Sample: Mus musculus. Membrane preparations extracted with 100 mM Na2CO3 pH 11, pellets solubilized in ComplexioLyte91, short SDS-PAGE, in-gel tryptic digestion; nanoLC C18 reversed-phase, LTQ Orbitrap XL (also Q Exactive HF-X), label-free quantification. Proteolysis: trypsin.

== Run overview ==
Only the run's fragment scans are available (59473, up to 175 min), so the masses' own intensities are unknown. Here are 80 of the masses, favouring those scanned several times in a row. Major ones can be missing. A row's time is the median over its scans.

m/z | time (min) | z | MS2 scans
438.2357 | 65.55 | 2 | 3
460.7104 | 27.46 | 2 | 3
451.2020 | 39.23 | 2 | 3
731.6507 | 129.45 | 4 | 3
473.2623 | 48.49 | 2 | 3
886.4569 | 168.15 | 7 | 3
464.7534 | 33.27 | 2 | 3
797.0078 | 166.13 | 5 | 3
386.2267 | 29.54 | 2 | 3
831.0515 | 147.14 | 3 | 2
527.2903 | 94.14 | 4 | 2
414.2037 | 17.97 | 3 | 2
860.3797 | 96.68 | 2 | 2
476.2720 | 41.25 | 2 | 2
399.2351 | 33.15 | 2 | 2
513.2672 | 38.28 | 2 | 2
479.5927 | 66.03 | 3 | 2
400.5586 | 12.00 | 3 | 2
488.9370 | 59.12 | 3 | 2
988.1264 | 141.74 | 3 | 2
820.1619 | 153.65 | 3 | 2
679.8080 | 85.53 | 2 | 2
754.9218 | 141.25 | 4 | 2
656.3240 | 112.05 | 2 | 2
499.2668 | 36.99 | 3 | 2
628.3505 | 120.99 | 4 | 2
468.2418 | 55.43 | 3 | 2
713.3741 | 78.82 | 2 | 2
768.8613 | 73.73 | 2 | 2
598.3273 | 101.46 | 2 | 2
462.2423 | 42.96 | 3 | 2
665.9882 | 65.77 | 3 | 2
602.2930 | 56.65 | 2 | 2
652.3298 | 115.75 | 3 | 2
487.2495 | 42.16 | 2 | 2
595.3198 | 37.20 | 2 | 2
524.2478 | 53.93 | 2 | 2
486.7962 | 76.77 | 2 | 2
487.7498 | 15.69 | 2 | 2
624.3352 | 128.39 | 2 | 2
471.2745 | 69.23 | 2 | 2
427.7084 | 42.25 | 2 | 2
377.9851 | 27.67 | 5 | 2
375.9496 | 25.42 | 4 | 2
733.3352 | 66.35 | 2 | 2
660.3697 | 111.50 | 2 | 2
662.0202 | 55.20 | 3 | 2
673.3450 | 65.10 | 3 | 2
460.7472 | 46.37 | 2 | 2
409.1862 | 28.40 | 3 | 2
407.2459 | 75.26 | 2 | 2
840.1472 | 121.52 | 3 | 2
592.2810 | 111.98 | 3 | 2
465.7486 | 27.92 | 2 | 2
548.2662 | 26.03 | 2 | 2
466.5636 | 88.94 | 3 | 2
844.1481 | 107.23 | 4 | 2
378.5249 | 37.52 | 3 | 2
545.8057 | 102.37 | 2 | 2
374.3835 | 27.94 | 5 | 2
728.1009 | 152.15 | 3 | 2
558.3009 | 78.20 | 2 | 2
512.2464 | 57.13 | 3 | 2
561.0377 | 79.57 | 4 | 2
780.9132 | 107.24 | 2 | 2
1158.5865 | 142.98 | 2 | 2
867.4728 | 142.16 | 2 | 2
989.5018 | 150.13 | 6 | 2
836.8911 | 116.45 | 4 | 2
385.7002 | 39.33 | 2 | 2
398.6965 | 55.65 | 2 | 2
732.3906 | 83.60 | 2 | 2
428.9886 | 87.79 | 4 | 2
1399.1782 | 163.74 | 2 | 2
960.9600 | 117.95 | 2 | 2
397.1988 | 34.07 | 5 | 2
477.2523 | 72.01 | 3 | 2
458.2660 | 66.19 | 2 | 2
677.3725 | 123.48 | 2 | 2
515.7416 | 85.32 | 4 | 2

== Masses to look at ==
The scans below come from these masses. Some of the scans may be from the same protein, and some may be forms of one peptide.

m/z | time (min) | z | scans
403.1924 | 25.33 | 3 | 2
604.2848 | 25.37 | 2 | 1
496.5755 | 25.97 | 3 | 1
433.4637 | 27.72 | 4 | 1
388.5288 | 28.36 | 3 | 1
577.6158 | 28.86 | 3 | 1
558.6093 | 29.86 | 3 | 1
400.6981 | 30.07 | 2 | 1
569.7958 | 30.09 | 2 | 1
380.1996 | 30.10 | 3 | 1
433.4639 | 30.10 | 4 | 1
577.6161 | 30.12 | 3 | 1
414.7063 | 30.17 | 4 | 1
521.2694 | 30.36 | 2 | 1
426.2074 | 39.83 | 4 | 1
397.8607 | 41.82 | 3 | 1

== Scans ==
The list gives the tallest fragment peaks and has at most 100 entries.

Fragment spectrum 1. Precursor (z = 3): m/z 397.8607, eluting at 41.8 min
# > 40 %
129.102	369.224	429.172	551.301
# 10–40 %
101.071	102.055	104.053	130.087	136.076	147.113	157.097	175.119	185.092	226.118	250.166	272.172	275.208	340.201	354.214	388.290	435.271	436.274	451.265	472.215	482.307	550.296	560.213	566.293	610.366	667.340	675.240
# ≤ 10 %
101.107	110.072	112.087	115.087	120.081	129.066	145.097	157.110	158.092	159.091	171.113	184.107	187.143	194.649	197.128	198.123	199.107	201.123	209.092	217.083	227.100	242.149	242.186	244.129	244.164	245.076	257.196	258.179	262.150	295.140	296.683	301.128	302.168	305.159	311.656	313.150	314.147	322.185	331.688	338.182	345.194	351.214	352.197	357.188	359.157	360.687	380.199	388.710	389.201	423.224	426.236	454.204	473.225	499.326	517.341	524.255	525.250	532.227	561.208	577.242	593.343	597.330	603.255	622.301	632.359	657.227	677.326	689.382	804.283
Annotation: 147.113 (y1 +K), 275.208 (y2 +K), 388.290 (y3 +L), 194.649 (y3++), 517.341 (y4 +E), 632.359 (y5 +D), 314.147 (b2 +(+27.99)-ER), 429.172 (b3 +D), 560.213 (b4 +M), 675.240 (b5 +D), 804.283 (b6 +E), 129.102 (y1-H2O), 130.087 (y1-NH3), 257.196 (y2-H2O), 258.179 (y2-NH3), 499.326 (y4-H2O), 250.166 (y4-H2O++), 657.227 (b5-H2O), 101.107 (immonium K), 102.055 (immonium E), 104.053 (immonium M), 112.087 (immonium R-NH3)
ID: (+27.99)-ERDMDELKK
Match probability: 75%
Protein: Sodium/potassium-transporting ATPase subunit alpha-1 (Atp1a1, Q8VDN2), if the peptide is right

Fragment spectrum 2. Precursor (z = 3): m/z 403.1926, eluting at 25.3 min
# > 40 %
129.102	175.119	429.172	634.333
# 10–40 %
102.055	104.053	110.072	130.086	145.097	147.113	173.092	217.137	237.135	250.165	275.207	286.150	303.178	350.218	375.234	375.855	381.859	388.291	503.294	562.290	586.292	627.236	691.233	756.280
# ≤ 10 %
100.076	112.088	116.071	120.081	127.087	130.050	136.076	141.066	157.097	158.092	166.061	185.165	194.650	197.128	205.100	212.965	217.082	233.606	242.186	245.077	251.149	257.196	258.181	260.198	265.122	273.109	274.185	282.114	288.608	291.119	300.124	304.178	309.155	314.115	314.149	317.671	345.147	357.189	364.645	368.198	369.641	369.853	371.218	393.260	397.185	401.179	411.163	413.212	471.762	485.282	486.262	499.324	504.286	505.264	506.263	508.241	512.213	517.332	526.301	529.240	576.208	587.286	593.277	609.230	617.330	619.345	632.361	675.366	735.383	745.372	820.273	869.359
Annotation: 147.113 (y1 +K), 275.207 (y2 +K), 388.291 (y3 +L), 194.650 (y3++), 517.332 (y4 +E), 632.361 (y5 +D), 314.149 (b2 +(+27.99)-ER), 429.172 (b3 +D), 576.208 (b4 +M(+15.99)), 288.608 (b4++), 691.233 (b5 +D), 820.273 (b6 +E), 129.102 (y1-H2O), 130.086 (y1-NH3), 257.196 (y2-H2O), 258.181 (y2-NH3), 499.324 (y4-H2O), 250.165 (y4-H2O++), 411.163 (b3-H2O), 512.213 (b4-CH4SO), 627.236 (b5-CH4SO), 756.280 (b6-CH4SO), 869.359 (b7-CH4SO), 130.050 (a1), 286.150 (a2), 401.179 (a3), 381.859 (p-CH4SO+++), 397.185 (p-H2O+++), 102.055 (immonium E), 104.053 (immonium M), 112.088 (immonium R-NH3)
ID: (+27.99)-ERDM(+15.99)DELKK
Match probability: 75%
Protein: Sodium/potassium-transporting ATPase subunit alpha-1 (Atp1a1, Q8VDN2), if the peptide is right

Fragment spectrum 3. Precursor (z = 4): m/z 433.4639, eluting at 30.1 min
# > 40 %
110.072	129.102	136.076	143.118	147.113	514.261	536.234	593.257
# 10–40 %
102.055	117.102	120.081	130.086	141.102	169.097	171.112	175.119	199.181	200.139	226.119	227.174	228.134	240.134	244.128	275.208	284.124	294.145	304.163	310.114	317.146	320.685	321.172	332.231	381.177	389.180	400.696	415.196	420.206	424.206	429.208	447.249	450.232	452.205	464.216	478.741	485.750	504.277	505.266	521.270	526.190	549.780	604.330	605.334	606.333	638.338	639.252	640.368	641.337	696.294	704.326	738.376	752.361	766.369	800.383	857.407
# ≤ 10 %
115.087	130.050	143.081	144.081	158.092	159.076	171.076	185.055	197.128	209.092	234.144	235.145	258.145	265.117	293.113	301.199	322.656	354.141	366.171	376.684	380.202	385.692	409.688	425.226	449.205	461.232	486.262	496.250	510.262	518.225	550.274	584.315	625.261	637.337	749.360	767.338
Annotation: 147.113 (y1 +K), 332.231 (y2 +K(+57.02)), 447.249 (y3 +D), 504.277 (y4 +G), 641.337 (y5 +H), 321.172 (y5++), 385.692 (y6++ +E), 857.407 (y7 +S), 429.208 (y7++), 478.741 (y8++ +V), 514.261 (y9++ +A), 549.780 (y10++ +A), 244.128 (b2 +DK), 536.234 (b4 +YE), 317.146 (b5++ +P), 704.326 (b6 +A), 129.102 (y1-H2O), 130.086 (y1-NH3), 486.262 (y4-H2O), 752.361 (y6-H2O), 376.684 (y6-H2O++), 420.206 (y7-H2O++), 226.119 (b2-H2O), 389.180 (b3-H2O), 518.225 (b4-H2O), 240.134 (internal-PAA), 258.145 (internal-AVS), 310.114 (internal-HGD), 354.141 (internal-SEH), 102.055 (immonium E), 110.072 (immonium H), 136.076 (immonium Y)
ID: DKYEPAAVSEHGDK(+57.02)K
Match probability: 45%
Alternatives: DKYEPAAVSEHGD(+57.02)KK (confidence 20%)
Localization is not certain.
Protein: Sodium/potassium-transporting ATPase subunit alpha-1 (Atp1a1, Q8VDN2), if the peptide is right

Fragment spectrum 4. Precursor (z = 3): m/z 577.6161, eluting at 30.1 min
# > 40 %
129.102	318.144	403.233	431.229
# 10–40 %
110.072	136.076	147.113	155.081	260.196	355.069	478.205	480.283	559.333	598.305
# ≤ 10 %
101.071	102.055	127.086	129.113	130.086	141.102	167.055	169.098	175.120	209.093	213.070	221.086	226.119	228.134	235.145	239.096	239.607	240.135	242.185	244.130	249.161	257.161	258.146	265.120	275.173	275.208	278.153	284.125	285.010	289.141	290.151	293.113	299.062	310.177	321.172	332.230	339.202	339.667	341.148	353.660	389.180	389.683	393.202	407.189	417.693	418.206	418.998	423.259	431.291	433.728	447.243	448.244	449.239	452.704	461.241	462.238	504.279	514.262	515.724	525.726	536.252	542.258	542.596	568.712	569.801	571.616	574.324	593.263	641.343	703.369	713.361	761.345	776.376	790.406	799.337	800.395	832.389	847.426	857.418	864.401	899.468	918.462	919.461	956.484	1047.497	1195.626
Annotation: 147.113 (y1 +K), 332.230 (y2 +K(+57.02)), 504.279 (y4 +GD), 641.343 (y5 +H), 321.172 (y5++), 857.418 (y7 +SE), 956.484 (y8 +V), 514.262 (y9++ +A), 1195.626 (y11 +PA), 598.305 (y11++), 244.130 (b2 +DK), 407.189 (b3 +Y), 129.102 (y1-H2O), 130.086 (y1-NH3), 226.119 (b2-H2O), 389.180 (b3-H2O), 571.616 (p-H2O+++), 102.055 (immonium E), 110.072 (immonium H), 136.076 (immonium Y)
ID: DKYEPAAVSEHGDK(+57.02)K
Match probability: 65%
Alternatives: DKYEPAAVSEHGD(+57.02)KK (confidence 5%)
Localization is not certain.
Protein: Sodium/potassium-transporting ATPase subunit alpha-1 (Atp1a1, Q8VDN2), if the peptide is right

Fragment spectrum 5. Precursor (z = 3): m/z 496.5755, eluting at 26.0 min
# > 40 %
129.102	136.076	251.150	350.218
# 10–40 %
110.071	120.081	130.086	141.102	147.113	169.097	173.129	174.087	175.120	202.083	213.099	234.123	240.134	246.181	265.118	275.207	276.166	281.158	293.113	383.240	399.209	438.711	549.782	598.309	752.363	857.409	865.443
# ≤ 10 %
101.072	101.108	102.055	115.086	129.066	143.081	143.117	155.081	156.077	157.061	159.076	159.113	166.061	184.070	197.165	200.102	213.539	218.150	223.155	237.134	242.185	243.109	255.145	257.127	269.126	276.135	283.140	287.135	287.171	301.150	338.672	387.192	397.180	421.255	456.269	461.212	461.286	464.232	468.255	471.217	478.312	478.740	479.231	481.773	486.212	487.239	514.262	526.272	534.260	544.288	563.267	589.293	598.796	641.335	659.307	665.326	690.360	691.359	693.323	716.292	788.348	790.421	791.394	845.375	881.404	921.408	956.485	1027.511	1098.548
Annotation: 147.113 (y1 +K), 275.207 (y2 +K), 641.335 (y5 +H(+57.02)GD), 857.409 (y7 +SE), 956.485 (y8 +V), 478.740 (y8++), 1027.511 (y9 +A), 514.262 (y9++), 1098.548 (y10 +A), 549.782 (y10++), 598.309 (y11++ +P), 399.209 (y11+++), 293.113 (b2 +YE), 461.212 (b4 +PA), 129.102 (y1-H2O), 130.086 (y1-NH3), 752.363 (y6-H2O), 589.293 (y11-H2O++), 265.118 (a2), 240.134 (internal-PAA), 301.150 (internal-GDK), 101.108 (immonium K), 102.055 (immonium E), 110.071 (immonium H), 136.076 (immonium Y)
ID: YEPAAVSEH(+57.02)GDKK
Match probability: 60%
Alternatives: YEPAAVSEHGD(+57.02)KK (confidence 10%)
Localization is not certain.
Protein: Sodium/potassium-transporting ATPase subunit alpha-1 (Atp1a1, Q8VDN2), if the peptide is right

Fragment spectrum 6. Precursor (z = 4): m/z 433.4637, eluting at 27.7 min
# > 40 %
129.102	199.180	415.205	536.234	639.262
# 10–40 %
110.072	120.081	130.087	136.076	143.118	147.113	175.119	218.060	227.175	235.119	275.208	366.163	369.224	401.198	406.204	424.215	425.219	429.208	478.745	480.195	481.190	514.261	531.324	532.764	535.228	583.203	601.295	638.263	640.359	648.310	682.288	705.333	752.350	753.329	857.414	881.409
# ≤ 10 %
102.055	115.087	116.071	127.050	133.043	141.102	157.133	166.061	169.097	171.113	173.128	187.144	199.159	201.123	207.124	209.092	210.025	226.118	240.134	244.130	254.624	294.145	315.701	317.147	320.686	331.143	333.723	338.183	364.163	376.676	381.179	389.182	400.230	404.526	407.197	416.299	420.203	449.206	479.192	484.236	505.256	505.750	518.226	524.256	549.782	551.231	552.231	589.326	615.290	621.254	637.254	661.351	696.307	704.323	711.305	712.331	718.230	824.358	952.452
Annotation: 147.113 (y1 +K), 275.208 (y2 +K), 857.414 (y7), 429.208 (y7++), 478.745 (y8++ +V), 514.261 (y9++ +A), 549.782 (y10++ +A), 244.130 (b2 +DK), 407.197 (b3 +Y), 536.234 (b4 +E), 317.147 (b5++ +P), 704.323 (b6 +A), 129.102 (y1-H2O), 130.087 (y1-NH3), 420.203 (y7-H2O++), 505.256 (y9-H2O++), 505.750 (y9-NH3++), 226.118 (b2-H2O), 389.182 (b3-H2O), 518.226 (b4-H2O), 240.134 (internal-PAA), 102.055 (immonium E), 110.072 (immonium H), 136.076 (immonium Y)
ID: DKYEPAAVSEH(+57.02)GDKK
Match probability: 55%
Alternatives: DKYEPAAVSEHGD(+57.02)KK (confidence 10%); DKYEPAAVSE(+57.02)HGDKK (confidence 5%)
Localization is not certain.
Protein: Sodium/potassium-transporting ATPase subunit alpha-1 (Atp1a1, Q8VDN2), if the peptide is right

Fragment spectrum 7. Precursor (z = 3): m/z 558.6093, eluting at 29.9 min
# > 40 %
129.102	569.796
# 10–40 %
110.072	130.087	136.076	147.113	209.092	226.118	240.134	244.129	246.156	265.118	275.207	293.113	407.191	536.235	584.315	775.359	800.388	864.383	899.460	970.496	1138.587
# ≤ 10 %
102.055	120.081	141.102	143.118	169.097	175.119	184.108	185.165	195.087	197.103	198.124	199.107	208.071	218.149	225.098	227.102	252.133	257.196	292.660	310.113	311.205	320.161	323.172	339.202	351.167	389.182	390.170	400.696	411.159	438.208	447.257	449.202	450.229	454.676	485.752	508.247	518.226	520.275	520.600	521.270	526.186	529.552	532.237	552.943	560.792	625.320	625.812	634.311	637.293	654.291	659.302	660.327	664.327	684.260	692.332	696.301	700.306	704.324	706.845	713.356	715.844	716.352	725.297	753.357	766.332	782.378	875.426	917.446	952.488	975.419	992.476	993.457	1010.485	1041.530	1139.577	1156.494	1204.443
Annotation: 147.113 (y1 +K), 275.207 (y2 +K), 447.257 (y4 +GD), 584.315 (y5 +H), 292.660 (y5++), 713.356 (y6 +E), 800.388 (y7 +S), 400.696 (y7++), 899.460 (y8 +V), 450.229 (y8++), 970.496 (y9 +A), 485.752 (y9++), 1041.530 (y10 +A), 521.270 (y10++), 1138.587 (y11 +P), 569.796 (y11++), 634.311 (y12++ +E), 715.844 (y13++ +Y), 244.129 (b2 +DK), 407.191 (b3 +Y), 536.235 (b4 +E), 704.324 (b6 +PA), 775.359 (b7 +A), 700.306 (b13++), 129.102 (y1-H2O), 130.087 (y1-NH3), 257.196 (y2-H2O), 782.378 (y7-H2O), 952.488 (y9-H2O), 560.792 (y11-H2O++), 625.320 (y12-H2O++), 625.812 (y12-NH3++), 706.845 (y13-H2O++), 226.118 (b2-H2O), 227.102 (b2-NH3), 389.182 (b3-H2O), 390.170 (b3-NH3), 518.226 (b4-H2O), 141.102 (internal-PA-CO), 169.097 (internal-PA), 195.087 (internal-HG), 240.134 (internal-PAA), 265.118 (internal-YE-CO), 293.113 (internal-YE), 310.113 (internal-HGD), 339.202 (internal-PAAV), 411.159 (internal-SEHG), 438.208 (internal-HGDK), 102.055 (immonium E), 110.072 (immonium H), 136.076 (immonium Y), 716.352 (y13++ isotope)
ID: DKYEPAAVSEHGDKK
Match probability: 99%
Protein: Sodium/potassium-transporting ATPase subunit alpha-1 (Atp1a1, Q8VDN2)

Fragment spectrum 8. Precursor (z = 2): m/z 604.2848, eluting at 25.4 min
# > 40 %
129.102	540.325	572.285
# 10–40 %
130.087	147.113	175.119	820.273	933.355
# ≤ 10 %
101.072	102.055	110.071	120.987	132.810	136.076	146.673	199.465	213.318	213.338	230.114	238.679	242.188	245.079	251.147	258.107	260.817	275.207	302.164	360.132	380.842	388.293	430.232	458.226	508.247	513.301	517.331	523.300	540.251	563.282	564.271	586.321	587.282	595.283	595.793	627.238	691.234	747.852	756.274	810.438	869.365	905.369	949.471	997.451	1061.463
Annotation: 147.113 (y1 +K), 275.207 (y2 +K), 388.293 (y3 +L), 517.331 (y4 +E), 691.234 (b5), 820.273 (b6 +E), 933.355 (b7 +L), 1061.463 (b8 +K), 129.102 (y1-H2O), 130.087 (y1-NH3), 627.238 (b5-CH4SO), 756.274 (b6-CH4SO), 869.365 (b7-CH4SO), 997.451 (b8-CH4SO), 905.369 (a7), 572.285 (p-CH4SO++), 595.283 (p-H2O++), 102.055 (immonium E)
ID: (+27.99)-ERDM(+15.99)DELKK
Match probability: 40%
Protein: Sodium/potassium-transporting ATPase subunit alpha-1 (Atp1a1, Q8VDN2), if the peptide is right

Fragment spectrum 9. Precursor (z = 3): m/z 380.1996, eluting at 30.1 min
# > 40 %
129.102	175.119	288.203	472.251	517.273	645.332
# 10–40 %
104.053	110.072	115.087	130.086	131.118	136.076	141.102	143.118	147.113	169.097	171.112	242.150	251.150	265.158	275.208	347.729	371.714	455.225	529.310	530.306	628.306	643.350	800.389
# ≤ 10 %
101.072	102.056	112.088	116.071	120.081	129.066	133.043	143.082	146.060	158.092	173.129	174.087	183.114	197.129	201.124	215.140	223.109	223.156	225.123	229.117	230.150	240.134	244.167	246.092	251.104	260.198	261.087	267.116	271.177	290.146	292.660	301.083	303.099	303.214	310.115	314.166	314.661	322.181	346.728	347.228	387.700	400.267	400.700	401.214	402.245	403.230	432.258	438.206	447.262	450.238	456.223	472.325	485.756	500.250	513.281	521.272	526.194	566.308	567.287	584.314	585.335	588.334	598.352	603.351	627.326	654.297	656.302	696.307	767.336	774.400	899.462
Against scan 7, this peptide measures about 535.23 Da lighter. Recurring here: scan 7's y5, y5++, y7, y7++, y8, y8++, y9++ and y10++. Moved by the same mass: scan 7's b6 to 169.097 (b2 here), b7 to 240.134 (b3 here).
Annotation: 147.113 (y1 +K), 275.208 (y2 +K), 447.262 (y4 +GD), 584.314 (y5 +H), 292.660 (y5++), 800.389 (y7 +SE), 400.700 (y7++), 899.462 (y8 +V), 450.238 (y8++), 485.756 (y9++ +A), 521.272 (y10++ +A), 169.097 (b2 +PA), 240.134 (b3 +A), 129.102 (y1-H2O), 130.086 (y1-NH3), 566.308 (y5-H2O), 567.287 (y5-NH3), 141.102 (a2), 102.056 (immonium E), 110.072 (immonium H)
ID: PAAVSEHGDKK
Match probability: 99%
Protein: Sodium/potassium-transporting ATPase subunit alpha-1 (Atp1a1, Q8VDN2)

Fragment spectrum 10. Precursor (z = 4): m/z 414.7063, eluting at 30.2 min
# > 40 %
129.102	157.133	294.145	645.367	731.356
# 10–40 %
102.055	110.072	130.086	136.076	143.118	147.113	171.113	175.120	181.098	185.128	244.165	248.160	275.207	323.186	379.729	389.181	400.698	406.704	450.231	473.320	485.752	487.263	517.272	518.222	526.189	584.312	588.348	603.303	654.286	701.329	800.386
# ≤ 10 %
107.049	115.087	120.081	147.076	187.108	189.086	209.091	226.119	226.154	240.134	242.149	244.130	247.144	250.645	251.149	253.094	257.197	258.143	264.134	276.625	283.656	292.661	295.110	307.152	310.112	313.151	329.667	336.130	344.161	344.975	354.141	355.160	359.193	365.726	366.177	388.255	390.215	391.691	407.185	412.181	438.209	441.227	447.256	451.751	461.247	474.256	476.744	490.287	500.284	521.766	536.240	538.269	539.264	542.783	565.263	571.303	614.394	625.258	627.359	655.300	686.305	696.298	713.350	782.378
Annotation: none made
ID: unidentified

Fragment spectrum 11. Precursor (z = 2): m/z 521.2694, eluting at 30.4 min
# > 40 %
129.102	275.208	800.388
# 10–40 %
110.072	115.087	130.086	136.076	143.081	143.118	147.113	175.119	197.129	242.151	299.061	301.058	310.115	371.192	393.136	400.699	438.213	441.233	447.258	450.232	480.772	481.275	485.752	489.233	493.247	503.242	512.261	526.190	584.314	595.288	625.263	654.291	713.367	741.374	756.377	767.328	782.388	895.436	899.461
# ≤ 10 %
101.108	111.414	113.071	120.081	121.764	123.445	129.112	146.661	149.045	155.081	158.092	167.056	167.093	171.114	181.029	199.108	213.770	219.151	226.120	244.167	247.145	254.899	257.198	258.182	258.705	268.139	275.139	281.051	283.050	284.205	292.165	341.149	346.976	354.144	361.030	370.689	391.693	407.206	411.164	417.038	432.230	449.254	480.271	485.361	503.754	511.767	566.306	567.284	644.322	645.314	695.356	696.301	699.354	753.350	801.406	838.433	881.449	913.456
Against scan 9, the neutral mass is about 97.05 Da lighter. Shared peaks include that scan's y2, y4, y5, y7, y7++, y8, y8++ and y9++. Moved by the same mass: scan 9's b3 to 143.081 (b2 here).
Annotation: 147.113 (y1 +K), 275.208 (y2 +K), 447.258 (y4 +GD), 584.314 (y5 +H), 713.367 (y6 +E), 800.388 (y7 +S), 400.699 (y7++), 899.461 (y8 +V), 450.232 (y8++), 485.752 (y9++ +A), 143.081 (b2 +AA), 242.151 (b3 +V), 595.288 (b6 +SEH), 767.328 (b8 +GD), 895.436 (b9 +K), 129.102 (y1-H2O), 130.086 (y1-NH3), 257.198 (y2-H2O), 258.182 (y2-NH3), 566.306 (y5-H2O), 567.284 (y5-NH3), 695.356 (y6-H2O), 782.388 (y7-H2O), 391.693 (y7-H2O++), 881.449 (y8-H2O), 441.233 (y8-H2O++), 115.087 (a2), 512.261 (p-H2O++), 143.118 (internal-AV-CO), 171.114 (internal-AV), 310.115 (internal-HGD), 354.144 (internal-SEH), 411.164 (internal-SEHG), 438.213 (internal-HGDK), 101.108 (immonium K), 110.072 (immonium H)
ID: AAVSEHGDKK
Match probability: 99%
Protein: Sodium/potassium-transporting ATPase subunit alpha-1 (Atp1a1, Q8VDN2)

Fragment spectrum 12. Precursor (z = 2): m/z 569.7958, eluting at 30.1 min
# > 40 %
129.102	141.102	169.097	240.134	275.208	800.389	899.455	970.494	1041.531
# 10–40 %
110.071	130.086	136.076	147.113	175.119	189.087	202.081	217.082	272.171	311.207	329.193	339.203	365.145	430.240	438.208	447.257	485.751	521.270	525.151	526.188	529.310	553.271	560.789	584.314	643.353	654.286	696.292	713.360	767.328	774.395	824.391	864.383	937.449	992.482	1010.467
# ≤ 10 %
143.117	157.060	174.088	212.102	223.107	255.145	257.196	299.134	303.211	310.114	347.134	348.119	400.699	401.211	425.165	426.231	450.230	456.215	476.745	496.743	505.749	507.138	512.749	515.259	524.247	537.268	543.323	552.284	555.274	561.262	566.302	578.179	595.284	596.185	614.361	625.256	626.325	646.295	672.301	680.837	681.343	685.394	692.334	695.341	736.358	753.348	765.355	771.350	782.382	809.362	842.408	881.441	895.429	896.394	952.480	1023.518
The same neutral mass as scan 9, at another charge and at about the same time. The peaks in common include scan 9's y4, y5, y7, y7++, y8, y8++, y9++ and y10++.
Annotation: 147.113 (y1 +K), 275.208 (y2 +K), 447.257 (y4 +GD), 584.314 (y5 +H), 713.360 (y6 +E), 800.389 (y7 +S), 400.699 (y7++), 899.455 (y8 +V), 450.230 (y8++), 970.494 (y9 +A), 485.751 (y9++), 1041.531 (y10 +A), 521.270 (y10++), 169.097 (b2 +PA), 240.134 (b3 +A), 339.203 (b4 +V), 426.231 (b5 +S), 555.274 (b6 +E), 692.334 (b7 +H), 864.383 (b9 +GD), 992.482 (b10 +K), 496.743 (b10++), 129.102 (y1-H2O), 130.086 (y1-NH3), 257.196 (y2-H2O), 566.302 (y5-H2O), 695.341 (y6-H2O), 782.382 (y7-H2O), 881.441 (y8-H2O), 952.480 (y9-H2O), 476.745 (y9-H2O++), 1023.518 (y10-H2O), 537.268 (b6-H2O), 141.102 (a2), 311.207 (a4), 560.789 (p-H2O++), 189.087 (internal-SE-CO), 217.082 (internal-SE), 310.114 (internal-HGD), 438.208 (internal-HGDK), 110.071 (immonium H)
ID: PAAVSEHGDKK
Match probability: 99%
Protein: Sodium/potassium-transporting ATPase subunit alpha-1 (Atp1a1, Q8VDN2)

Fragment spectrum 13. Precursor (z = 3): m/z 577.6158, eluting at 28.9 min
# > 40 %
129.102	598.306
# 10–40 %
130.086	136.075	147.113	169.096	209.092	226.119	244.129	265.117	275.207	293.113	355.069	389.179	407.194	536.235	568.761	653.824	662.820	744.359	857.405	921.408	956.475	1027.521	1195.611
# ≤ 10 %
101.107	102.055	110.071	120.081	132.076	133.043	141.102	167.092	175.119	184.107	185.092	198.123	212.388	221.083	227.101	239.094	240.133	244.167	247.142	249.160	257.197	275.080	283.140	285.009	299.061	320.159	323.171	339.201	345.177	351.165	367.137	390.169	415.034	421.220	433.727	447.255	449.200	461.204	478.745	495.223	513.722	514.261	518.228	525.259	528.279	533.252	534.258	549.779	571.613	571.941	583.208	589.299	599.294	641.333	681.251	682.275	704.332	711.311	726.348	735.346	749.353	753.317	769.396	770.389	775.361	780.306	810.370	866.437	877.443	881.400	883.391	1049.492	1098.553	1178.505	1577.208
Against scan 7, this peptide measures about 57.02 Da heavier. Recurring here: that scan's b2, b3, b4, b6, b7, y1, y2 and y4. Moved by the same mass, divided by the ion's charge: scan 7's y5 to 641.333, y7 to 857.405, y8 to 956.475, y8++ to 478.745, y9 to 1027.521.
Annotation: 147.113 (y1 +K), 275.207 (y2 +K), 447.255 (y4 +GD), 641.333 (y5 +H(+57.02)), 857.405 (y7 +SE), 956.475 (y8 +V), 478.745 (y8++), 1027.521 (y9 +A), 514.261 (y9++), 1098.553 (y10 +A), 549.779 (y10++), 1195.611 (y11 +P), 598.306 (y11++), 662.820 (y12++ +E), 744.359 (y13++ +Y), 244.129 (b2 +DK), 407.194 (b3 +Y), 536.235 (b4 +E), 704.332 (b6 +PA), 775.361 (b7 +A), 129.102 (y1-H2O), 130.086 (y1-NH3), 257.197 (y2-H2O), 589.299 (y11-H2O++), 653.824 (y12-H2O++), 735.346 (y13-H2O++), 226.119 (b2-H2O), 227.101 (b2-NH3), 389.179 (b3-H2O), 390.169 (b3-NH3), 518.228 (b4-H2O), 571.613 (p-H2O+++), 571.941 (p-NH3+++), 141.102 (internal-PA-CO), 169.096 (internal-PA), 240.133 (internal-PAA), 265.117 (internal-YE-CO), 293.113 (internal-YE), 339.201 (internal-PAAV), 367.137 (internal-H(+57.02)GD), 461.204 (internal-YEPA), 101.107 (immonium K), 102.055 (immonium E), 110.071 (immonium H), 136.075 (immonium Y)
ID: DKYEPAAVSEH(+57.02)GDKK
Match probability: 70%
Protein: Sodium/potassium-transporting ATPase subunit alpha-1 (Atp1a1, Q8VDN2), if the peptide is right

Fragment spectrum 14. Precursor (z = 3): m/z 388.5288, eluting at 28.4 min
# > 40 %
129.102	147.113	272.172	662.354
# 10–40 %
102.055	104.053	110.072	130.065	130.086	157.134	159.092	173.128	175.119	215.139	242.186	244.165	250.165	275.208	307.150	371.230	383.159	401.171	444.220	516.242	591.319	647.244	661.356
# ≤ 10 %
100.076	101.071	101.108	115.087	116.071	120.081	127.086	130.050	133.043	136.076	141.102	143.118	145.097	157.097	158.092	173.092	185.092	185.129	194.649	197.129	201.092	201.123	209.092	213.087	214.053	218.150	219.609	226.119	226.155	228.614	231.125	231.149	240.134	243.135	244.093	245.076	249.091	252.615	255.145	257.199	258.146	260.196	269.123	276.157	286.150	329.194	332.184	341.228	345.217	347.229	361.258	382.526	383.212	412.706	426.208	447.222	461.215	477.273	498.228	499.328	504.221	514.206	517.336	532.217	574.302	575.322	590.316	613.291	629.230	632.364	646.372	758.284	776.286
Annotation: 147.113 (y1 +K), 275.208 (y2 +K), 194.649 (y3++ +L), 517.336 (y4 +E), 632.364 (y5 +D), 286.150 (b2 +ER), 201.092 (b3++ +D), 532.217 (b4 +M), 647.244 (b5 +D), 776.286 (b6 +E), 129.102 (y1-H2O), 130.086 (y1-NH3), 257.199 (y2-H2O), 499.328 (y4-H2O), 250.165 (y4-H2O++), 269.123 (b2-NH3), 514.206 (b4-H2O), 629.230 (b5-H2O), 758.284 (b6-H2O), 102.055 (a1), 504.221 (a4), 382.526 (p-H2O+++), 371.230 (internal-ELK), 101.108 (immonium K), 104.053 (immonium M)
ID: ERDMDELKK
Match probability: 99%
Protein: Sodium/potassium-transporting ATPase subunit alpha-1 (Atp1a1, Q8VDN2)

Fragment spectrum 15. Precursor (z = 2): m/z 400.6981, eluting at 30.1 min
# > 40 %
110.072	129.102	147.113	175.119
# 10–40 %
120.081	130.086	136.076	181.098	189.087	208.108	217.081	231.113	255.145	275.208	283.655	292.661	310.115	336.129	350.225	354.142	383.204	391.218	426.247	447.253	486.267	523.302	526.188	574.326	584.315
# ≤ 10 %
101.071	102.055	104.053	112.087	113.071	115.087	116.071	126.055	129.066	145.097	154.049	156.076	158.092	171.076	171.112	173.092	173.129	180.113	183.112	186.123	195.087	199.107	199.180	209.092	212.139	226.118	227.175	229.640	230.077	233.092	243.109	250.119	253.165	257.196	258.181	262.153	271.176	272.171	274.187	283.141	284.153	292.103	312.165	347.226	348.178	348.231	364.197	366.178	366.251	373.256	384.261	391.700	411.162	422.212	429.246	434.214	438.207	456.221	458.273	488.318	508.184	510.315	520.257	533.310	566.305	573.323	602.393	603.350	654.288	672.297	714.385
Relative to scan 11, this peptide measures about 241.14 Da lighter. Shared peaks include scan 11's y1, y2, y4 and y5. Moved by the same mass: that scan's b6 to 354.142 (b3 here), b8 to 526.188 (b5 here), b9 to 654.288 (b6 here).
Annotation: 147.113 (y1 +K), 275.208 (y2 +K), 447.253 (y4 +GD), 584.315 (y5 +H), 292.661 (y5++), 217.081 (b2 +SE), 354.142 (b3 +H), 411.162 (b4 +G), 526.188 (b5 +D), 654.288 (b6 +K), 129.102 (y1-H2O), 130.086 (y1-NH3), 257.196 (y2-H2O), 258.181 (y2-NH3), 429.246 (y4-H2O), 566.305 (y5-H2O), 283.655 (y5-H2O++), 348.178 (y6-H2O++), 336.129 (b3-H2O), 508.184 (b5-H2O), 189.087 (a2), 310.115 (internal-HGD), 438.207 (internal-HGDK), 102.055 (immonium E), 110.072 (immonium H)
ID: SEHGDKK
Match probability: 95%
Protein: Sodium/potassium-transporting ATPase subunit alpha-1 (Atp1a1, Q8VDN2)

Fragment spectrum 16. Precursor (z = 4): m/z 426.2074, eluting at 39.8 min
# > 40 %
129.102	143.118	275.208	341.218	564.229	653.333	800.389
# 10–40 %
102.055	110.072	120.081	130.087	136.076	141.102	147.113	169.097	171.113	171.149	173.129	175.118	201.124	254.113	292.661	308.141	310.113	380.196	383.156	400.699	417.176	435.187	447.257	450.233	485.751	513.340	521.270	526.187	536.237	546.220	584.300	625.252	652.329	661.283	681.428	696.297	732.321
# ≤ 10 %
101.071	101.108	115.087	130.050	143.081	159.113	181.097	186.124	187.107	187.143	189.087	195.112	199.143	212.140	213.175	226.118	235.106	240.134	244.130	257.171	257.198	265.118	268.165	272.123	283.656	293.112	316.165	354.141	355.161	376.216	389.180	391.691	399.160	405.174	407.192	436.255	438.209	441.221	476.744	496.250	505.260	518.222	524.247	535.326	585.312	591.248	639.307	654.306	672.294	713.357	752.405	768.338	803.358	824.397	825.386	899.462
Against scan 7, the neutral mass is about 27.99 Da heavier. The peaks in common include that scan's y5++, y6, y7, y7++, y8, y8++, y9++ and y10++. Moved by the same mass: scan 7's b2 to 272.123, b3 to 435.187, b4 to 564.229, b6 to 732.321, b7 to 803.358.
Annotation: 147.113 (y1 +K), 275.208 (y2 +K), 447.257 (y4 +GD), 292.661 (y5++ +H), 713.357 (y6 +E), 800.389 (y7 +S), 400.699 (y7++), 899.462 (y8 +V), 450.233 (y8++), 485.751 (y9++ +A), 521.270 (y10++ +A), 380.196 (y11+++ +P), 272.123 (b2 +(+27.99)-DK), 435.187 (b3 +Y), 564.229 (b4 +E), 661.283 (b5 +P), 732.321 (b6 +A), 803.358 (b7 +A), 129.102 (y1-H2O), 130.087 (y1-NH3), 257.198 (y2-H2O), 187.107 (y3-NH3++), 283.656 (y5-H2O++), 391.691 (y7-H2O++), 476.744 (y9-H2O++), 254.113 (b2-H2O), 417.176 (b3-H2O), 546.220 (b4-H2O), 244.130 (a2), 407.192 (a3), 536.237 (a4), 240.134 (internal-PAA), 310.113 (internal-HGD), 354.141 (internal-SEH), 438.209 (internal-HGDK), 101.108 (immonium K), 102.055 (immonium E), 110.072 (immonium H), 136.076 (immonium Y)
ID: (+27.99)-DKYEPAAVSEHGDKK
Match probability: 65%
Protein: Sodium/potassium-transporting ATPase subunit alpha-1 (Atp1a1, Q8VDN2), if the peptide is right

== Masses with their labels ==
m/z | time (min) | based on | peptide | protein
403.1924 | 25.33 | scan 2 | (+27.99)-ERDM(+15.99)DELKK (uncertain) | Atp1a1, if the peptide is right
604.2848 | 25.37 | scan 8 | (+27.99)-ERDM(+15.99)DELKK (only a guess) | Atp1a1, if the peptide is right
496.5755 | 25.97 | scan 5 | YEPAAVSEH(+57.02)GDKK (uncertain) | Atp1a1, if the peptide is right
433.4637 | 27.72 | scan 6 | DKYEPAAVSEH(+57.02)GDKK (uncertain) | Atp1a1, if the peptide is right
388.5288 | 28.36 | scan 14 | ERDMDELKK | Atp1a1
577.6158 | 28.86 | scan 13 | DKYEPAAVSEH(+57.02)GDKK (uncertain) | Atp1a1, if the peptide is right
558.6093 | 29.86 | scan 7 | DKYEPAAVSEHGDKK | Atp1a1
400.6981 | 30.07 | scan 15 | SEHGDKK | Atp1a1
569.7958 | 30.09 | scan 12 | PAAVSEHGDKK | Atp1a1
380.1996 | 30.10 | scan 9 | PAAVSEHGDKK | Atp1a1
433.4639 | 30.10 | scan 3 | DKYEPAAVSEHGDK(+57.02)K (only a guess) | Atp1a1, if the peptide is right
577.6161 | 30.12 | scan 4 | DKYEPAAVSEHGDK(+57.02)K (uncertain) | Atp1a1, if the peptide is right
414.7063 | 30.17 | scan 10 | unlabelled | -
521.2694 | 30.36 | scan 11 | AAVSEHGDKK | Atp1a1
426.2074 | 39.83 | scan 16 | (+27.99)-DKYEPAAVSEHGDKK (uncertain) | Atp1a1, if the peptide is right
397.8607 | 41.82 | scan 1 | (+27.99)-ERDMDELKK (uncertain) | Atp1a1, if the peptide is right

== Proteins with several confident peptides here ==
- Scans 7, 9, 11, 12, 14 and 15: 5 peptides of Sodium/potassium-transporting ATPase subunit alpha-1 (Atp1a1, Q8VDN2). These scans cover residues 8-22 and 29-37 of its 1023 residues. Scans 1, 2, 3, 4, 5, 6, 8, 13 and 16 may belong here too.